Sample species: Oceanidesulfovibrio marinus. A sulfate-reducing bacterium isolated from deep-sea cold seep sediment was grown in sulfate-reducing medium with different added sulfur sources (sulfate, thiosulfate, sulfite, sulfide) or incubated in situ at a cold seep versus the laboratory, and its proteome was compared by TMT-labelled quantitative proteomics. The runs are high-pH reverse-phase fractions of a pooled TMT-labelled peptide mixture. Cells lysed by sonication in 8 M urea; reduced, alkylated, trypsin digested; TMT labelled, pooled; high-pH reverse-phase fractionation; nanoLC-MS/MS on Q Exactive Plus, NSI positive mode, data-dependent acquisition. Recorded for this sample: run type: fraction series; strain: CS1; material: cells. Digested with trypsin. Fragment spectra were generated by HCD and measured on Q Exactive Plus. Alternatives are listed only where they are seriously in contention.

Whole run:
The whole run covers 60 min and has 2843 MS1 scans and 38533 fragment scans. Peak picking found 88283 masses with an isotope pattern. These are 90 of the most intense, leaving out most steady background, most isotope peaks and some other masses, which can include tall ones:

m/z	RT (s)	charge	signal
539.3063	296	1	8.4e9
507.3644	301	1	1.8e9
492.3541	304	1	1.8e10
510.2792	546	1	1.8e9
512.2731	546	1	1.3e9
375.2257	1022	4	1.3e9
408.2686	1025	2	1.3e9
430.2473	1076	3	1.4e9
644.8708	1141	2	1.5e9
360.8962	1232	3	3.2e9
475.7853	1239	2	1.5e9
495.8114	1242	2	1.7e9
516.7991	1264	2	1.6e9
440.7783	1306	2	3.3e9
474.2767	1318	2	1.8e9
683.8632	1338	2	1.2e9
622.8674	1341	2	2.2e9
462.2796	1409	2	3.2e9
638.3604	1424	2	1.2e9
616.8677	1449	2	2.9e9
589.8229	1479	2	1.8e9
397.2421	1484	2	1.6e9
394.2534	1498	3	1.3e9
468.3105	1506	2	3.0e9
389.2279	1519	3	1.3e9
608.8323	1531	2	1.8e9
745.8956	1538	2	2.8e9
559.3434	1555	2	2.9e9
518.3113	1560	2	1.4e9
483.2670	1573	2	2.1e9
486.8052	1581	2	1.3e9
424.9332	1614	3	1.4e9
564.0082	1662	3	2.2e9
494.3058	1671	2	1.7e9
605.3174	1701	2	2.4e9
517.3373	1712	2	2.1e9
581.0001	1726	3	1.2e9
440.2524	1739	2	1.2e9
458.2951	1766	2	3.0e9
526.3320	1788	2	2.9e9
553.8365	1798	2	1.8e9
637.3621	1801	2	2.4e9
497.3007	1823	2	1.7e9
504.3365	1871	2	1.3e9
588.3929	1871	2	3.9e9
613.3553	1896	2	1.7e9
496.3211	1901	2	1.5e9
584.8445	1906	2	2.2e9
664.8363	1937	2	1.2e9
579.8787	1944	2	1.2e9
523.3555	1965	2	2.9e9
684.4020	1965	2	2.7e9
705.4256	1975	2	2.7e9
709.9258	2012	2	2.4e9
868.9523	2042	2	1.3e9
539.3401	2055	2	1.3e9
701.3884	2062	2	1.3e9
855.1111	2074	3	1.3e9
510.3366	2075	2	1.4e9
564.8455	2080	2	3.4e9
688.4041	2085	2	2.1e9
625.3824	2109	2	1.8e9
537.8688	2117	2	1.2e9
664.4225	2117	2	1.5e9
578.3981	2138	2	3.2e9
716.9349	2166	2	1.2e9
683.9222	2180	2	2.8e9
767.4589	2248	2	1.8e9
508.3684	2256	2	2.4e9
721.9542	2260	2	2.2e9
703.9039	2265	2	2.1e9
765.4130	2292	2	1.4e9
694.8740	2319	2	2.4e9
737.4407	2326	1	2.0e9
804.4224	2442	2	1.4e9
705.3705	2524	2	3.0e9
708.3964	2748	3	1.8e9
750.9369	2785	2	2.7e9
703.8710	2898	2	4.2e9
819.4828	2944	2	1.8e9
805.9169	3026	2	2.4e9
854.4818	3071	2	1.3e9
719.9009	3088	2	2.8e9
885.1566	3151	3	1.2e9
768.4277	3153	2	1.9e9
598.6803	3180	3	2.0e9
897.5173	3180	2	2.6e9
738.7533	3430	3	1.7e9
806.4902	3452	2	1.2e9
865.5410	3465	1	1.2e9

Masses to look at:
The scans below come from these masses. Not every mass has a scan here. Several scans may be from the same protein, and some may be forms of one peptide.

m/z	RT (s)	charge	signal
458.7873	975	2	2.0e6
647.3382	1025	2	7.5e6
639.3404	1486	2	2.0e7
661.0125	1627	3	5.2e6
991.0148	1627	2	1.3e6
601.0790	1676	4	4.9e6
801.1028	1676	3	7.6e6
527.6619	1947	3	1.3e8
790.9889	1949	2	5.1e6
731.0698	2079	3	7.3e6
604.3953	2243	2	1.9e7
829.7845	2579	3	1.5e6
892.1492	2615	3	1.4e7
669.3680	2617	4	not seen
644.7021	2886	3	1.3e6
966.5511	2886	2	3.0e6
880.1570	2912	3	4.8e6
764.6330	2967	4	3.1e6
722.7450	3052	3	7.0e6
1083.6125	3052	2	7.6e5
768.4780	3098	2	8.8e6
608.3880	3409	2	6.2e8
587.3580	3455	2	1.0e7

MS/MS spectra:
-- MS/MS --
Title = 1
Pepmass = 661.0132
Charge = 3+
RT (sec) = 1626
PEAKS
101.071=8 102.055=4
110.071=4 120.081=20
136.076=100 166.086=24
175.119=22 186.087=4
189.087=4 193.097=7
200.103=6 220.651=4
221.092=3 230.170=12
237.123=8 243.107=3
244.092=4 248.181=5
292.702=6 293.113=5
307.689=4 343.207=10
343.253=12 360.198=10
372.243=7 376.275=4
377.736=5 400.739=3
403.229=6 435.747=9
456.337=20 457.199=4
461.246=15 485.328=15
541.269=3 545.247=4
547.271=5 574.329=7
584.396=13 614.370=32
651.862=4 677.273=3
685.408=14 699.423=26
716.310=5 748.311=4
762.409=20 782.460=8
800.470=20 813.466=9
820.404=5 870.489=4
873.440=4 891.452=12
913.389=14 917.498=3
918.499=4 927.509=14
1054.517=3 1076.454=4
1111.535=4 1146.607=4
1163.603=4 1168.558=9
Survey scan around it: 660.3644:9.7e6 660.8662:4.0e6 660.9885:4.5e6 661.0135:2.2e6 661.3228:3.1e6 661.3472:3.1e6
Candidate sequences:
* (tmt)-AAIEAQGGYETSLTGQR	0.99
Interpreted peaks: 101.071 [immonium Q] | 102.055 [immonium E] | 136.076 [immonium Y] | 175.119 [y1] | 186.087 [internal QG] | 189.087 [internal TS] | 193.097 [internal GY-CO] | 200.103 [internal AQ] | 221.092 [internal GY] | 230.170 [cleaved tag] | 243.107 [internal QGG] | 293.113 [internal YE] | 360.198 [y3] | 372.243 [b2] | 461.246 [y4] | 485.328 [b3] | 547.271 [y10-H2O++] | 574.329 [y5] | 614.370 [b4] | 685.408 [b5] | 762.409 [y7] | 813.466 [b6] | 870.489 [b7] | 873.440 [y8-H2O] | 891.452 [y8] | 927.509 [b8] | 1054.517 [y9] | 1111.535 [y10] | 1168.558 [y11]

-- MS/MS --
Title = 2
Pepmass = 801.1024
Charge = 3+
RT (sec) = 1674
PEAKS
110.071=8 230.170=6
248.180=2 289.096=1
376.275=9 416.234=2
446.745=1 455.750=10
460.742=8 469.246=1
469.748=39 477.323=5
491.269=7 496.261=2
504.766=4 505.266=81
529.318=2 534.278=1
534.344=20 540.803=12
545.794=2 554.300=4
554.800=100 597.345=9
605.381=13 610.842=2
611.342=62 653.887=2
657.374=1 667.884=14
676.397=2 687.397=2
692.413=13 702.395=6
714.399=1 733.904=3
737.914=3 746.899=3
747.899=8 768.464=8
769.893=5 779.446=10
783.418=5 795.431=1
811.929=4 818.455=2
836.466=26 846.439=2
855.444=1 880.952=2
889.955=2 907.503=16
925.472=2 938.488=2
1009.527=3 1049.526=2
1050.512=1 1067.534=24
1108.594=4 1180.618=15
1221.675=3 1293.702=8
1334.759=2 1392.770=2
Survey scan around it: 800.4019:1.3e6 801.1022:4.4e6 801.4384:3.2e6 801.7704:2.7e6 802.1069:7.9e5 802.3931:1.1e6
Candidate sequences:
* (tmt)-GLEQGSHAVIIC(cam)AGSSAGTK(tmt)	0.99
Interpreted peaks: 110.071 [immonium H] | 230.170 [cleaved tag] | 289.096 [internal C(cam)AG] | 376.275 [y1] | 460.742 [b7-H2O++] | 469.748 [b7++] | 477.323 [y2] | 496.261 [b8-H2O++] | 505.266 [b8++] | 529.318 [b3] | 534.344 [y3] | 545.794 [b9-H2O++] | 554.800 [b9++] | 605.381 [y4] | 611.342 [b10++] | 657.374 [b4] | 667.884 [b11++] | 692.413 [y5] | 714.399 [b5] | 747.899 [b12++] | 779.446 [y6] | 783.418 [b13++] | 795.431 [p-NH3+++] | 811.929 [b14++] | 818.455 [y7-H2O] | 836.466 [y7] | 846.439 [b15-H2O++] | 855.444 [b15++] | 889.955 [b16-H2O++] | 907.503 [y8] | 925.472 [b17-H2O++] | 938.488 [b7] | 1009.527 [b8] | 1049.526 [y9-H2O] | 1050.512 [y9-NH3] | 1067.534 [y9] | 1108.594 [b9] | 1180.618 [y10] | 1221.675 [b10] | 1293.702 [y11] | 1334.759 [b11] | 1392.770 [y12]

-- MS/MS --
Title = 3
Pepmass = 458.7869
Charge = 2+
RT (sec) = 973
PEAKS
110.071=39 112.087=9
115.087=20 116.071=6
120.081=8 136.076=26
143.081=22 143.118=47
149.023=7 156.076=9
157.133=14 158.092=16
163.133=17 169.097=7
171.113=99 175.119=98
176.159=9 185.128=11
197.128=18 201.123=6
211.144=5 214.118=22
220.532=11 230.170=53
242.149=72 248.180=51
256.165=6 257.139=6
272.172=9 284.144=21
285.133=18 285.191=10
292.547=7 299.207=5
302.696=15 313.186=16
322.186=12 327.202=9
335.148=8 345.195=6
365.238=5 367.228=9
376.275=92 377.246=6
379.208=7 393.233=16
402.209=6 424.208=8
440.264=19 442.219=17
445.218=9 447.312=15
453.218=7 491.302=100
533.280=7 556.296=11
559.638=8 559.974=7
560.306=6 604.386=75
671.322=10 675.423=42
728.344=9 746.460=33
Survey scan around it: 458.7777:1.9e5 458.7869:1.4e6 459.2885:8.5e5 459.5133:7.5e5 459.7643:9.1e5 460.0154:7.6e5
Candidate sequences:
* VAAALDK(tmt)	0.98
Interpreted peaks: 115.087 [internal AA-CO] | 143.081 [internal AA] | 143.118 [a2] | 157.133 [internal AL-CO] | 171.113 [b2] | 185.128 [internal AL] | 214.118 [internal AAA] | 230.170 [cleaved tag] | 242.149 [b3] | 256.165 [internal AAL] | 285.191 [a4] | 313.186 [b4] | 327.202 [internal AAAL] | 376.275 [y1] | 491.302 [y2] | 604.386 [y3] | 675.423 [y4] | 746.460 [y5]

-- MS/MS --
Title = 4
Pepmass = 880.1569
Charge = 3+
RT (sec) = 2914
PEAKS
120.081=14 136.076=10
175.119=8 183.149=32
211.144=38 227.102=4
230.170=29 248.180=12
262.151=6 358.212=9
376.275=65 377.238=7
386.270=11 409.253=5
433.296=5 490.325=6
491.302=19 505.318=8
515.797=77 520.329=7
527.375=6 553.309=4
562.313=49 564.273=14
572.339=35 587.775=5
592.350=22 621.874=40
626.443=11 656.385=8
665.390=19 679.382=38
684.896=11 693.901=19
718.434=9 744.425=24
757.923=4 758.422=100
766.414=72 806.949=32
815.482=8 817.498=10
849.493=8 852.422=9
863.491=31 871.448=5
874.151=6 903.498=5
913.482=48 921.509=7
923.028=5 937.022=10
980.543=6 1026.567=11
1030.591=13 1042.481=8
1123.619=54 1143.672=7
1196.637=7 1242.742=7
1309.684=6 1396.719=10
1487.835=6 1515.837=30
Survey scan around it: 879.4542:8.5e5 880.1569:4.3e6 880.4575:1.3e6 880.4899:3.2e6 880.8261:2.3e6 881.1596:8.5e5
Candidate sequences:
* (tmt)-RPGIYVDIVSGEPLFSSTDK(tmt)	0.99
Interpreted peaks: 120.081 [immonium F] | 136.076 [immonium Y] | 183.149 [internal PL-CO] | 211.144 [internal PL] | 227.102 [internal EP] | 230.170 [cleaved tag] | 358.212 [internal PLF] | 376.275 [y1] | 386.270 [b1] | 491.302 [y2] | 515.797 [b7++] | 553.309 [y8-H2O++] | 562.313 [y8++] | 572.339 [b8++] | 592.350 [y3] | 621.874 [b9++] | 656.385 [b10-H2O++] | 665.390 [b10++] | 679.382 [y4] | 684.896 [b11-H2O++] | 693.901 [b11++] | 758.422 [b12++] | 766.414 [y5] | 806.949 [b13++] | 863.491 [b14++] | 874.151 [p-H2O+++] | 913.482 [y6] | 937.022 [b15++] | 980.543 [b16++] | 1026.567 [y7] | 1030.591 [b7] | 1123.619 [y8] | 1143.672 [b8] | 1242.742 [b9] | 1309.684 [y10] | 1396.719 [y11] | 1487.835 [a12] | 1515.837 [b12]

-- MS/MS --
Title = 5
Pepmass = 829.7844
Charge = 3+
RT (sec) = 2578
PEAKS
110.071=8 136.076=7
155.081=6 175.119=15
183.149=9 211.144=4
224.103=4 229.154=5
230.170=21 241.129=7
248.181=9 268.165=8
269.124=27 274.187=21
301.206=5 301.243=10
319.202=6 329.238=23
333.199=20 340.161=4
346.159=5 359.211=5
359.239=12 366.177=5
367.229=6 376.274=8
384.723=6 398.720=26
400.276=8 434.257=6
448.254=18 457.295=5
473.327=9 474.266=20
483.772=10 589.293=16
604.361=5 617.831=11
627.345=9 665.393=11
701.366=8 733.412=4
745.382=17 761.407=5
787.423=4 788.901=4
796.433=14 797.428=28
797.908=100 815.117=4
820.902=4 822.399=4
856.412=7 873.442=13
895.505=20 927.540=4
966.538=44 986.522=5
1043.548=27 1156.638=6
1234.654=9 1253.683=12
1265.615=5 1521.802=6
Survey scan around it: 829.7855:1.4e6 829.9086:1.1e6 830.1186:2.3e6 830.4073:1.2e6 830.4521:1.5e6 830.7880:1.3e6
Candidate sequences:
* (tmt)-HQGLMVAPGNPLGIQGVN(deam)DLAR	0.99
Interpreted peaks: 110.071 [immonium H] | 155.081 [internal PG] | 175.119 [y1] | 183.149 [internal PL-CO] | 211.144 [internal PL] | 230.170 [cleaved tag] | 268.165 [internal VAP] | 269.124 [internal PGN] | 333.199 [b4++] | 340.161 [internal APGN] | 359.239 [y3] | 366.177 [internal PGNP] | 367.229 [b1] | 398.720 [b5++] | 448.254 [b6++] | 474.266 [y4] | 483.772 [b7++] | 589.293 [y5] | 617.831 [b10++] | 627.345 [y12++] | 665.393 [b4] | 745.382 [y7] | 761.407 [y15++] | 796.433 [b5] | 856.412 [y8-NH3] | 873.442 [y8] | 895.505 [b6] | 966.538 [b7] | 986.522 [y9] | 1043.548 [y10] | 1156.638 [y11] | 1234.654 [b10] | 1253.683 [y12] | 1521.802 [y15]

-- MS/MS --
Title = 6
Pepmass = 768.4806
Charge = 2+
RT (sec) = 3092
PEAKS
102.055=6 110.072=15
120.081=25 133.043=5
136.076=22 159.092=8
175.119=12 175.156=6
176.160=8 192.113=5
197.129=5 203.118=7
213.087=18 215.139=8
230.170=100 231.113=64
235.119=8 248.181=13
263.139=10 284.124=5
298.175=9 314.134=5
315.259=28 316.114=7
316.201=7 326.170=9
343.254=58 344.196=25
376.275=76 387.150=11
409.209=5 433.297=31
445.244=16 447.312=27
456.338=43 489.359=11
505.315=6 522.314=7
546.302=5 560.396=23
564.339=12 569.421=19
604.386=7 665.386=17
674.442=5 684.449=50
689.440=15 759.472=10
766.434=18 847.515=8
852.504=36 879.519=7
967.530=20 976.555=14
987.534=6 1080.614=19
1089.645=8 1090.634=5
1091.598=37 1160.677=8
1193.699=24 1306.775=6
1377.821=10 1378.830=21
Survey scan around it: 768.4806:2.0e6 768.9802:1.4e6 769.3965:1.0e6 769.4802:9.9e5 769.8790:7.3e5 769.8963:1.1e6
Candidate sequences:
* (tmt)-ILLDYELAK(tmt)	0.99
Interpreted peaks: 102.055 [immonium E] | 136.076 [immonium Y] | 230.170 [cleaved tag] | 315.259 [a1] | 343.254 [b1] | 376.275 [y1] | 447.312 [y2] | 456.338 [b2] | 560.396 [y3] | 569.421 [b3] | 684.449 [b4] | 689.440 [y4] | 759.472 [p-H2O++] | 847.515 [b5] | 852.504 [y5] | 967.530 [y6] | 976.555 [b6] | 1080.614 [y7] | 1089.645 [b7] | 1160.677 [b8] | 1193.699 [y8]

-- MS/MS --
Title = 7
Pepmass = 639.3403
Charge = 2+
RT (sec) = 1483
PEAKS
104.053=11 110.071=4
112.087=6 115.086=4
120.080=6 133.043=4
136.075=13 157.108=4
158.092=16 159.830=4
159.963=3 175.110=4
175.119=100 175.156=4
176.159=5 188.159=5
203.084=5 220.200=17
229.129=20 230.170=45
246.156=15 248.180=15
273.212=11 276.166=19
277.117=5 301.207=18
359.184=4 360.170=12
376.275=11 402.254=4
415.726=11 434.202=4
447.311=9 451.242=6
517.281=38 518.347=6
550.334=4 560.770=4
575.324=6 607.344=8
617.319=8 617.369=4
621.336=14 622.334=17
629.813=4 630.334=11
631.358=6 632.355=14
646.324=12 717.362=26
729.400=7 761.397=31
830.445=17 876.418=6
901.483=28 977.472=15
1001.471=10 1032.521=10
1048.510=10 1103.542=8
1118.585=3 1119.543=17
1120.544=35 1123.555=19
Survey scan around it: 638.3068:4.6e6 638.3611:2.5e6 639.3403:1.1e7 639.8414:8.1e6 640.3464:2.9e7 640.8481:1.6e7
Candidate sequences:
* (tmt)-ATDEALAMAR	0.99
Interpreted peaks: 104.053 [immonium M] | 112.087 [immonium R-NH3] | 157.108 [y1-H2O] | 158.092 [y1-NH3] | 175.119 [y1] | 203.084 [internal AM] | 229.129 [y2-NH3] | 230.170 [cleaved tag] | 246.156 [y2] | 273.212 [a1] | 301.207 [b1] | 359.184 [y3-H2O] | 360.170 [y3-NH3] | 402.254 [b2] | 517.281 [b3] | 630.334 [p-H2O++] | 632.355 [y6] | 646.324 [b4] | 717.362 [b5] | 761.397 [y7] | 830.445 [b6] | 876.418 [y8] | 901.483 [b7] | 977.472 [y9] | 1032.521 [b8]

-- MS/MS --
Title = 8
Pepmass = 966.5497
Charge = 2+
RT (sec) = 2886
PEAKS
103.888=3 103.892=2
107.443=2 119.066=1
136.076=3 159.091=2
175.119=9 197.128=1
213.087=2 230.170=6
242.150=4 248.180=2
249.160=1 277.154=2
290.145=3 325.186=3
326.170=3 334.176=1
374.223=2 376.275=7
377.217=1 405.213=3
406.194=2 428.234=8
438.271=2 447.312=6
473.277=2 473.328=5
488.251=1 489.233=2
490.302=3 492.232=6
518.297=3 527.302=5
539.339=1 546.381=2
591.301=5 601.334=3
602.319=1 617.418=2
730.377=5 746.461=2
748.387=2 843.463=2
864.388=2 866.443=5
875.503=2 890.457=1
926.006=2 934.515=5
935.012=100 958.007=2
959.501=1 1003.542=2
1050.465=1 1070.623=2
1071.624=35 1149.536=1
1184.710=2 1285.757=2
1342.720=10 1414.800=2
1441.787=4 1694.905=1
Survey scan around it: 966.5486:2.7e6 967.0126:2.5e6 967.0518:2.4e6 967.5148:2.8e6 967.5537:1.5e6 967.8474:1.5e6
Candidate sequences:
* AGIYLETIPVEEAVAK(tmt)	0.99
Interpreted peaks: 136.076 [immonium Y] | 230.170 [cleaved tag] | 242.150 [b3] | 326.170 [internal PVE] | 334.176 [internal GIY] | 376.275 [y1] | 377.217 [a4] | 405.213 [b4] | 406.194 [internal YLE] | 447.312 [y2] | 490.302 [a5] | 518.297 [b5] | 546.381 [y3] | 617.418 [y4] | 730.377 [b7-H2O] | 746.461 [y5] | 748.387 [b7] | 843.463 [b8-H2O] | 875.503 [y6] | 1071.624 [y8] | 1184.710 [y9] | 1285.757 [y10] | 1414.800 [y11]

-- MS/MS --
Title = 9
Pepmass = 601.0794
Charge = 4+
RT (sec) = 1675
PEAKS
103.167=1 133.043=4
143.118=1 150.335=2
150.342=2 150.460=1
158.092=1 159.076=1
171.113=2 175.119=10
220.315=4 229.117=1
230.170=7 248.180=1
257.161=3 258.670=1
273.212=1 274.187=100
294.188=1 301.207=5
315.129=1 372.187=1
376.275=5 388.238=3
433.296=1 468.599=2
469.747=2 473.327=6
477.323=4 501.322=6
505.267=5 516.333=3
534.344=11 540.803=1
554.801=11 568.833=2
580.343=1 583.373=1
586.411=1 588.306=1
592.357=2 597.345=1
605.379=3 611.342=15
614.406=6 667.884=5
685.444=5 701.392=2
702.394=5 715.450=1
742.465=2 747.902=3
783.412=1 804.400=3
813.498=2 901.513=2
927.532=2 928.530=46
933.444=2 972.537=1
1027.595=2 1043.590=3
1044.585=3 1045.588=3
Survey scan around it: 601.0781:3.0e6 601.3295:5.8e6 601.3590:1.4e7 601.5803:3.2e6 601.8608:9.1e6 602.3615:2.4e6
The same neutral mass as scan 2, at another charge and at about the same time. The peaks in common include scan 2's b10++, b11++, b12++, b13++, y1, y2, y3 and y4.
Candidate sequences:
* (tmt)-GLEQGSHAVIIC(cam)AGSSAGTK(tmt)	0.99
Interpreted peaks: 133.043 [immonium C(cam)] | 230.170 [cleaved tag] | 258.670 [y3-H2O++] | 294.188 [y4-H2O++] | 315.129 [internal EQG] | 376.275 [y1] | 469.747 [b7++] | 477.323 [y2] | 501.322 [a3] | 505.267 [b8++] | 516.333 [y3-H2O] | 534.344 [y3] | 554.801 [b9++] | 605.379 [y4] | 611.342 [b10++] | 667.884 [b11++] | 747.902 [b12++] | 783.412 [b13++]

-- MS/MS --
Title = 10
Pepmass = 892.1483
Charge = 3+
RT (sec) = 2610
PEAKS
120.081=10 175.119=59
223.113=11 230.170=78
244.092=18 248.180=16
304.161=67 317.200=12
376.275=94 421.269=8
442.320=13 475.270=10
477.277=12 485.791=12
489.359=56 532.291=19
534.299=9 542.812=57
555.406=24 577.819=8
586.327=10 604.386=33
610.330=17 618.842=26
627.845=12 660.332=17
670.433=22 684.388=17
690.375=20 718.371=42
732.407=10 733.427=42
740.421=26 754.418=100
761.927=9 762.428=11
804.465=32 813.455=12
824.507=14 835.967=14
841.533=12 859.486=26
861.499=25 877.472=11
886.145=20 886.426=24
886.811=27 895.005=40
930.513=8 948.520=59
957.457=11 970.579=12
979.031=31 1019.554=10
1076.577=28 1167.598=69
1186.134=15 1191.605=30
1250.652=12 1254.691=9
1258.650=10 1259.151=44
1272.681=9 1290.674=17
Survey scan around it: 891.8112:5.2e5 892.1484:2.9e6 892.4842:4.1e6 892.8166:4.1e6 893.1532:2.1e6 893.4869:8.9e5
Candidate sequences:
* (tmt)-SGTGWPSFTK(tmt)PLAPENIEER	0.99
Interpreted peaks: 120.081 [immonium F] | 175.119 [y1] | 230.170 [cleaved tag] | 304.161 [y2] | 317.200 [b1] | 475.270 [b3] | 532.291 [b4] | 660.332 [y5] | 690.375 [a5] | 718.371 [b5] | 754.418 [b10++] | 813.455 [y12++] | 859.486 [b12++] | 886.145 [p-H2O+++] | 886.426 [y7] | 895.005 [b13++] | 930.513 [y14++] | 957.457 [y8] | 979.031 [y15++] | 1167.598 [y10] | 1186.134 [b18++] | 1250.652 [b19++]

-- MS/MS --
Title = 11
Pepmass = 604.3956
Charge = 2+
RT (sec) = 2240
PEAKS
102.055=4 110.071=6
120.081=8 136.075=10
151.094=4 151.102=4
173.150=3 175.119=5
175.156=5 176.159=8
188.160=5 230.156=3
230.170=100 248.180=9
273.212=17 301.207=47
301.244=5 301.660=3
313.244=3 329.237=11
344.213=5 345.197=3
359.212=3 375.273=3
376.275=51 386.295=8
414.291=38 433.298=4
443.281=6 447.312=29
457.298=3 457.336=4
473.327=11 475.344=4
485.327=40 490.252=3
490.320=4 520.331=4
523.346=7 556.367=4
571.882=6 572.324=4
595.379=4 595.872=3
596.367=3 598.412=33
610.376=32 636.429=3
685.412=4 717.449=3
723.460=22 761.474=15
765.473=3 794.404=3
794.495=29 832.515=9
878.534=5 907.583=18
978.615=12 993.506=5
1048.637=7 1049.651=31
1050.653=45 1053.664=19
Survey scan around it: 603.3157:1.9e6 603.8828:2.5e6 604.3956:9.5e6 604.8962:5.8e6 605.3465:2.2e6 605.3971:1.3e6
Candidate sequences:
* (tmt)-ALALYAK(tmt)	0.99
Interpreted peaks: 136.075 [immonium Y] | 230.170 [cleaved tag] | 273.212 [a1] | 301.207 [b1] | 376.275 [y1] | 386.295 [a2] | 414.291 [b2] | 447.312 [y2] | 457.336 [a3] | 485.327 [b3] | 598.412 [b4] | 610.376 [y3] | 723.460 [y4] | 761.474 [b5] | 794.495 [y5] | 832.515 [b6] | 907.583 [y6]

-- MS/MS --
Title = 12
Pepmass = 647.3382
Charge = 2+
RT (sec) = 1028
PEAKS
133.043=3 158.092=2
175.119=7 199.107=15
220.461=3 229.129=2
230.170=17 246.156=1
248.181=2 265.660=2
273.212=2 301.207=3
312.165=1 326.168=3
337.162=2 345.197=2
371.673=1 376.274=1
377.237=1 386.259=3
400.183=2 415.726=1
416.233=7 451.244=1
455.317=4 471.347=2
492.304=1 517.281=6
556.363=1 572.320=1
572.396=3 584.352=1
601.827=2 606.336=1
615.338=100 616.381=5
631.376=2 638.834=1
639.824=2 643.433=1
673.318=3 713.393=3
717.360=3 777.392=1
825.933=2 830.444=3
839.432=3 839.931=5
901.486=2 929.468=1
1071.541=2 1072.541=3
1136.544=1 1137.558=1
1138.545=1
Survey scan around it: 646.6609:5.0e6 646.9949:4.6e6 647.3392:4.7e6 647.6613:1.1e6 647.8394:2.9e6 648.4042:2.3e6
Against scan 7, the neutral mass is about 16.00 Da heavier. Recurring here: that scan's b1, b3, b5, b6, b7, y1 and y2. Moved by the same mass: scan 7's y7 to 777.392.
Candidate sequences:
* (tmt)-ATDEALAM(ox)AR	0.90
Interpreted peaks: 158.092 [y1-NH3] | 175.119 [y1] | 229.129 [y2-NH3] | 230.170 [cleaved tag] | 246.156 [y2] | 273.212 [a1] | 301.207 [b1] | 517.281 [b3] | 584.352 [y6-CH4SO] | 615.338 [p-CH4SO++] | 713.393 [y7-CH4SO] | 717.360 [b5] | 777.392 [y7] | 830.444 [b6] | 901.486 [b7] | 929.468 [y9-CH4SO]

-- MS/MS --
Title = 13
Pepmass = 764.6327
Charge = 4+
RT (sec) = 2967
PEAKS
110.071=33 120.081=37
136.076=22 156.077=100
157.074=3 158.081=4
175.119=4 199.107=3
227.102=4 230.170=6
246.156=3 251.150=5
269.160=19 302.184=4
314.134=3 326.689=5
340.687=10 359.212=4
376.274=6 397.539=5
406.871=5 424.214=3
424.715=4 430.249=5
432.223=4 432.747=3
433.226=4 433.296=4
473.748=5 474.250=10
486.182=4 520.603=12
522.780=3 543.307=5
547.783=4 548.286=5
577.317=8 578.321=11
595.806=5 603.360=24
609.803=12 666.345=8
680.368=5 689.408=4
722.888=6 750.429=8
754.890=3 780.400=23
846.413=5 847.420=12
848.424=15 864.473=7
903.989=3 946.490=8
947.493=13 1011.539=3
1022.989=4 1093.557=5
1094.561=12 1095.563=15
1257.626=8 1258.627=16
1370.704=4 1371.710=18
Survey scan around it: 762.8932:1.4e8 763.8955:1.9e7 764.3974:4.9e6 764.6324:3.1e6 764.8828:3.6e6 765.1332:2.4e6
Candidate sequences:
* (tmt)-AGNAHLAGC(cam)HLLDPESGDFNFPFLAR	0.90
Interpreted peaks: 110.071 [immonium H] | 120.081 [immonium F] | 175.119 [y1] | 230.170 [cleaved tag] | 246.156 [y2] | 302.184 [y5++] | 314.134 [internal PES] | 340.687 [b5++] | 406.871 [b10+++] | 432.747 [b7++] | 486.182 [internal PESGD] | 520.603 [b13+++] | 543.307 [b4] | 603.360 [y5] | 609.803 [b10++] | 666.345 [b11++] | 680.368 [b5] | 722.888 [b12++] | 750.429 [y6] | 780.400 [b13++] | 1011.539 [y8] | 1022.989 [b18++]

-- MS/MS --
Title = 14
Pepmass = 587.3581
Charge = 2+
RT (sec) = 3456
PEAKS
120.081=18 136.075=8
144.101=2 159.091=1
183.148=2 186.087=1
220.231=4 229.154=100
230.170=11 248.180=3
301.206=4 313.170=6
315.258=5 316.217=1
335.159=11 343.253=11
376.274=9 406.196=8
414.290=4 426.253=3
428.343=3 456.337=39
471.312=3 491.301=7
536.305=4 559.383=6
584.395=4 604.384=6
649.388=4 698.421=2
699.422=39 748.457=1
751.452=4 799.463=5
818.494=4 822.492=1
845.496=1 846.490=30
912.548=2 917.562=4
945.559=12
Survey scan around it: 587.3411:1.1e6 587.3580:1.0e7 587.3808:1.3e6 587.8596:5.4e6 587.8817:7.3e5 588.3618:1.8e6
Candidate sequences:
* (tmt)-ALGLDFVPL	0.99
Interpreted peaks: 120.081 [immonium F] | 229.154 [y2] | 230.170 [cleaved tag] | 301.206 [b1] | 414.290 [b2] | 471.312 [b3] | 584.395 [b4] | 699.422 [b5] | 818.494 [a6] | 846.490 [b6] | 917.562 [a7] | 945.559 [b7]

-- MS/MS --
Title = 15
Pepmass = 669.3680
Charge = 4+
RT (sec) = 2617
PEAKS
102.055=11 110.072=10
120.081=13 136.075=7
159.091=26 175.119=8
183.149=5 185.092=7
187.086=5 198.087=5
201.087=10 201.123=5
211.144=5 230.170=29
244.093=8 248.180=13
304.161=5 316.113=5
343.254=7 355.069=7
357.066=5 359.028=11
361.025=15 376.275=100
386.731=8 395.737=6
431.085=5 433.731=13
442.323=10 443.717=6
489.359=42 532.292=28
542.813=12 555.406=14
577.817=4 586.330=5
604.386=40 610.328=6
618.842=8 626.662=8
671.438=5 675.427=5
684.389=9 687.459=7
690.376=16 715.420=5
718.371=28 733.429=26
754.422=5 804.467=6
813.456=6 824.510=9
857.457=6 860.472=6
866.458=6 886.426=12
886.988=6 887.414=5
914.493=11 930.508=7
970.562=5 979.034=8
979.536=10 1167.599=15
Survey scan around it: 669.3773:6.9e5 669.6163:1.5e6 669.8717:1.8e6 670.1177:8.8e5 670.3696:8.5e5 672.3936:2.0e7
Same neutral mass as scan 10, in a different charge state and at about the same time. Recurring here: that scan's b10++, y1, y2, y7, y10, y12++, y14++ and y15++.
Candidate sequences:
* (tmt)-SGTGWPSFTK(tmt)PLAPENIEER	0.90
Interpreted peaks: 102.055 [immonium E] | 120.081 [immonium F] | 159.091 [immonium W] | 175.119 [y1] | 230.170 [cleaved tag] | 304.161 [y2] | 443.717 [y7++] | 532.292 [b4] | 690.376 [a5] | 718.371 [b5] | 754.422 [b10++] | 813.456 [y12++] | 886.426 [y7] | 886.988 [y13++] | 930.508 [y14++] | 979.034 [y15++] | 979.536 [y15++ isotope] | 1167.599 [y10]

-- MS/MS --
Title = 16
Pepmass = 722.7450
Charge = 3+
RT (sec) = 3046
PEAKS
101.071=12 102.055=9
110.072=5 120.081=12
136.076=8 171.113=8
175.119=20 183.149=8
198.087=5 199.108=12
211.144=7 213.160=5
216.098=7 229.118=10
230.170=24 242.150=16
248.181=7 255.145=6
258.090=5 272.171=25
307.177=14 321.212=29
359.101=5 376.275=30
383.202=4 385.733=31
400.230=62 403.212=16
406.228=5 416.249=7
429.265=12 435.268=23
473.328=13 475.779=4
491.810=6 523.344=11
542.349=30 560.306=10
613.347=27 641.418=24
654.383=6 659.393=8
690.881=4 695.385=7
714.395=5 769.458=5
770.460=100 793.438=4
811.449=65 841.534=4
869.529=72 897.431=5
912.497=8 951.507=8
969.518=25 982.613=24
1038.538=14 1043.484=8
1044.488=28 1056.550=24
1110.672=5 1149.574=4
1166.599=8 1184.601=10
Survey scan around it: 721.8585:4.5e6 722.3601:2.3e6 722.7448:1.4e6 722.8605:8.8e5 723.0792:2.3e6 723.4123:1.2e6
Candidate sequences:
* (tmt)-AQIVEVLQSGTPTPIMPR	0.99
Interpreted peaks: 101.071 [immonium Q] | 102.055 [immonium E] | 171.113 [internal TP-CO] | 175.119 [y1] | 183.149 [internal PI-CO] | 198.087 [internal QS-H2O] | 199.108 [internal TP] | 211.144 [internal PI] | 213.160 [internal IV] | 216.098 [internal QS] | 229.118 [internal VE] | 230.170 [cleaved tag] | 242.150 [internal QI] | 255.145 [y2-NH3] | 272.171 [y2] | 307.177 [y5++] | 403.212 [y3] | 406.228 [y7++] | 429.265 [b2] | 542.349 [b3] | 613.347 [y5] | 641.418 [b4] | 714.395 [y6] | 770.460 [b5] | 793.438 [y7-H2O] | 811.449 [y7] | 841.534 [a6] | 869.529 [b6] | 912.497 [y8] | 951.507 [y9-H2O] | 969.518 [y9] | 982.613 [b7] | 1038.538 [y10-H2O] | 1056.550 [y10] | 1110.672 [b8] | 1166.599 [y11-H2O] | 1184.601 [y11]

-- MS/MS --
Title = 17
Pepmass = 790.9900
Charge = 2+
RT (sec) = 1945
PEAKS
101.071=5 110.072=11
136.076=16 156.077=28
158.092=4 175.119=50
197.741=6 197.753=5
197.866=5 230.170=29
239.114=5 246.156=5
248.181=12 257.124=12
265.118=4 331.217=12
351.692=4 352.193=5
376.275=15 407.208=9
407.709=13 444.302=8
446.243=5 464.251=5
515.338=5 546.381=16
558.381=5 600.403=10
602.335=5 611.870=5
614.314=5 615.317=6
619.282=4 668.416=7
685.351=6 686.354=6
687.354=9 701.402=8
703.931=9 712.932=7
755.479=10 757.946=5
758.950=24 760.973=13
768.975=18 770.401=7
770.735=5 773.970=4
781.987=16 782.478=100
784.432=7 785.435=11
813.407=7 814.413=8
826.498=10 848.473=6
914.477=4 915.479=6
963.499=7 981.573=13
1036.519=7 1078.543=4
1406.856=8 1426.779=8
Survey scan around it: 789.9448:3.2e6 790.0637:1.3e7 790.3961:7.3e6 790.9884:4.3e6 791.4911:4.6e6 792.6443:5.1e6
Candidate sequences:
* (tmt)-TIRPEVPVTLAR	0.99
Interpreted peaks: 158.092 [y1-NH3] | 175.119 [y1] | 230.170 [cleaved tag] | 246.156 [y2] | 331.217 [b1] | 444.302 [b2] | 600.403 [b3] | 611.870 [b9++] | 668.416 [b10++] | 703.931 [b11++] | 755.479 [y7] | 781.987 [p-H2O++] | 782.478 [p-NH3++] | 826.498 [b5] | 981.573 [y9] | 1406.856 [b11]

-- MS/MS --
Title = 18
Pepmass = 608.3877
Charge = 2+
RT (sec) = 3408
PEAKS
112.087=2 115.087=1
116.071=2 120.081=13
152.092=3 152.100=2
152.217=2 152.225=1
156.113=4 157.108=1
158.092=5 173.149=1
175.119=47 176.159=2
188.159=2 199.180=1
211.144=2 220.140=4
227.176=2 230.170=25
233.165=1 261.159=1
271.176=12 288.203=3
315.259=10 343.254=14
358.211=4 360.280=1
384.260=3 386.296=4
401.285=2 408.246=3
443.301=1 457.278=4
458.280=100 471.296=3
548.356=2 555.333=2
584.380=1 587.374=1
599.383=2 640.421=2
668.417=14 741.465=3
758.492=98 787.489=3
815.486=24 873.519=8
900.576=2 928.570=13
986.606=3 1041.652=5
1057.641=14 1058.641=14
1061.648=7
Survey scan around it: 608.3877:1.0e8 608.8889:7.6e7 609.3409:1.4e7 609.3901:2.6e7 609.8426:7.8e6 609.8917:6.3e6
Candidate sequences:
* (tmt)-IDPLFILR	0.99
Interpreted peaks: 112.087 [immonium R-NH3] | 120.081 [immonium F] | 157.108 [y1-H2O] | 158.092 [y1-NH3] | 175.119 [y1] | 199.180 [internal IL-CO] | 211.144 [internal PL] | 227.176 [internal IL] | 230.170 [cleaved tag] | 233.165 [internal LF-CO] | 261.159 [internal LF] | 271.176 [y2-NH3] | 288.203 [y2] | 315.259 [a1] | 343.254 [b1] | 358.211 [internal PLF] | 384.260 [y3-NH3] | 401.285 [y3] | 458.280 [b2] | 471.296 [internal PLFI] | 548.356 [y4] | 555.333 [b3] | 584.380 [internal PLFIL] | 599.383 [p-H2O++] | 640.421 [a4] | 668.417 [b4] | 741.465 [y6-NH3] | 758.492 [y6] | 787.489 [a5] | 815.486 [b5] | 873.519 [y7] | 900.576 [a6] | 928.570 [b6] | 1041.652 [b7]

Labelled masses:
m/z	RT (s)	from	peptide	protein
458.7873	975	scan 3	VAAALDK(tmt)	Molybdopterin molybdenumtransferase (A0ABX6NH19)
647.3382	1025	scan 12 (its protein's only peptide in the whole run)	(tmt)-ATDEALAM(ox)AR	PDZ domain-containing protein (A0A6P1ZAZ1) (rests on one peptide)
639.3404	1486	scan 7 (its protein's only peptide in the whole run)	(tmt)-ATDEALAMAR	PDZ domain-containing protein (A0A6P1ZAZ1) (rests on one peptide)
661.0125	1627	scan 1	(tmt)-AAIEAQGGYETSLTGQR	Molybdopterin molybdenumtransferase (A0ABX6NH19)
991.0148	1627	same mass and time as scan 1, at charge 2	(tmt)-AAIEAQGGYETSLTGQR	Molybdopterin molybdenumtransferase (A0ABX6NH19)
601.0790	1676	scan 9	(tmt)-GLEQGSHAVIIC(cam)AGSSAGTK(tmt)	Molybdopterin molybdenumtransferase (A0ABX6NH19)
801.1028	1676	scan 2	(tmt)-GLEQGSHAVIIC(cam)AGSSAGTK(tmt)	Molybdopterin molybdenumtransferase (A0ABX6NH19)
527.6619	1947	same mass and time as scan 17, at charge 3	(tmt)-TIRPEVPVTLAR	Molybdopterin molybdenumtransferase (A0ABX6NH19)
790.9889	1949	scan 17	(tmt)-TIRPEVPVTLAR	Molybdopterin molybdenumtransferase (A0ABX6NH19)
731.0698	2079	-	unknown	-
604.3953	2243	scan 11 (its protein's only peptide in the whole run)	(tmt)-ALALYAK(tmt)	Uncharacterized protein (A0ABX6NKL2) (rests on one peptide)
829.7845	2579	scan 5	(tmt)-HQGLMVAPGNPLGIQGVN(deam)DLAR	Molybdopterin molybdenumtransferase (A0ABX6NH19)
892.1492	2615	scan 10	(tmt)-SGTGWPSFTK(tmt)PLAPENIEER	msrB
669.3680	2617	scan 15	(tmt)-SGTGWPSFTK(tmt)PLAPENIEER	msrB
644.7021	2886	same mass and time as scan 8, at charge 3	AGIYLETIPVEEAVAK(tmt)	Molybdopterin molybdenumtransferase (A0ABX6NH19)
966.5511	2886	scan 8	AGIYLETIPVEEAVAK(tmt)	Molybdopterin molybdenumtransferase (A0ABX6NH19)
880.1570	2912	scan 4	(tmt)-RPGIYVDIVSGEPLFSSTDK(tmt)	msrB
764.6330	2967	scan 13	(tmt)-AGNAHLAGC(cam)HLLDPESGDFNFPFLAR	Molybdopterin molybdenumtransferase (A0ABX6NH19)
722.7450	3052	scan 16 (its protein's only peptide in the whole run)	(tmt)-AQIVEVLQSGTPTPIMPR	Phytase-like domain-containing protein (A0ABX6NKG5) (rests on one peptide)
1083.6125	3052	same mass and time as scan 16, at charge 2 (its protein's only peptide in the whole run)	(tmt)-AQIVEVLQSGTPTPIMPR	Phytase-like domain-containing protein (A0ABX6NKG5) (rests on one peptide)
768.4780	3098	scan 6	(tmt)-ILLDYELAK(tmt)	Molybdopterin molybdenumtransferase (A0ABX6NH19)
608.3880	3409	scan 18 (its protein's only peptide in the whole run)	(tmt)-IDPLFILR	Hydrogenase iron-sulfur subunit (A0A6P1ZBX7) (rests on one peptide)
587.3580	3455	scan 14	(tmt)-ALGLDFVPL	Molybdopterin molybdenumtransferase (A0ABX6NH19)

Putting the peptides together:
- Scans 1, 2, 3, 5, 6, 8, 9, 13, 14 and 17: 9 peptides of Molybdopterin molybdenumtransferase (E8L03_13745, A0ABX6NH19). These scans cover residues 7-29, 244-263, 336-347, 464-489, 505-526, 542-550, 592-600 and 633-649 of its 659 residues.
- Scans 4, 10 and 15: 2 peptides of Multifunctional fusion protein (msrB, A0ABX6NI73). These scans cover residues 287-306 and 309-328 of its 392 residues.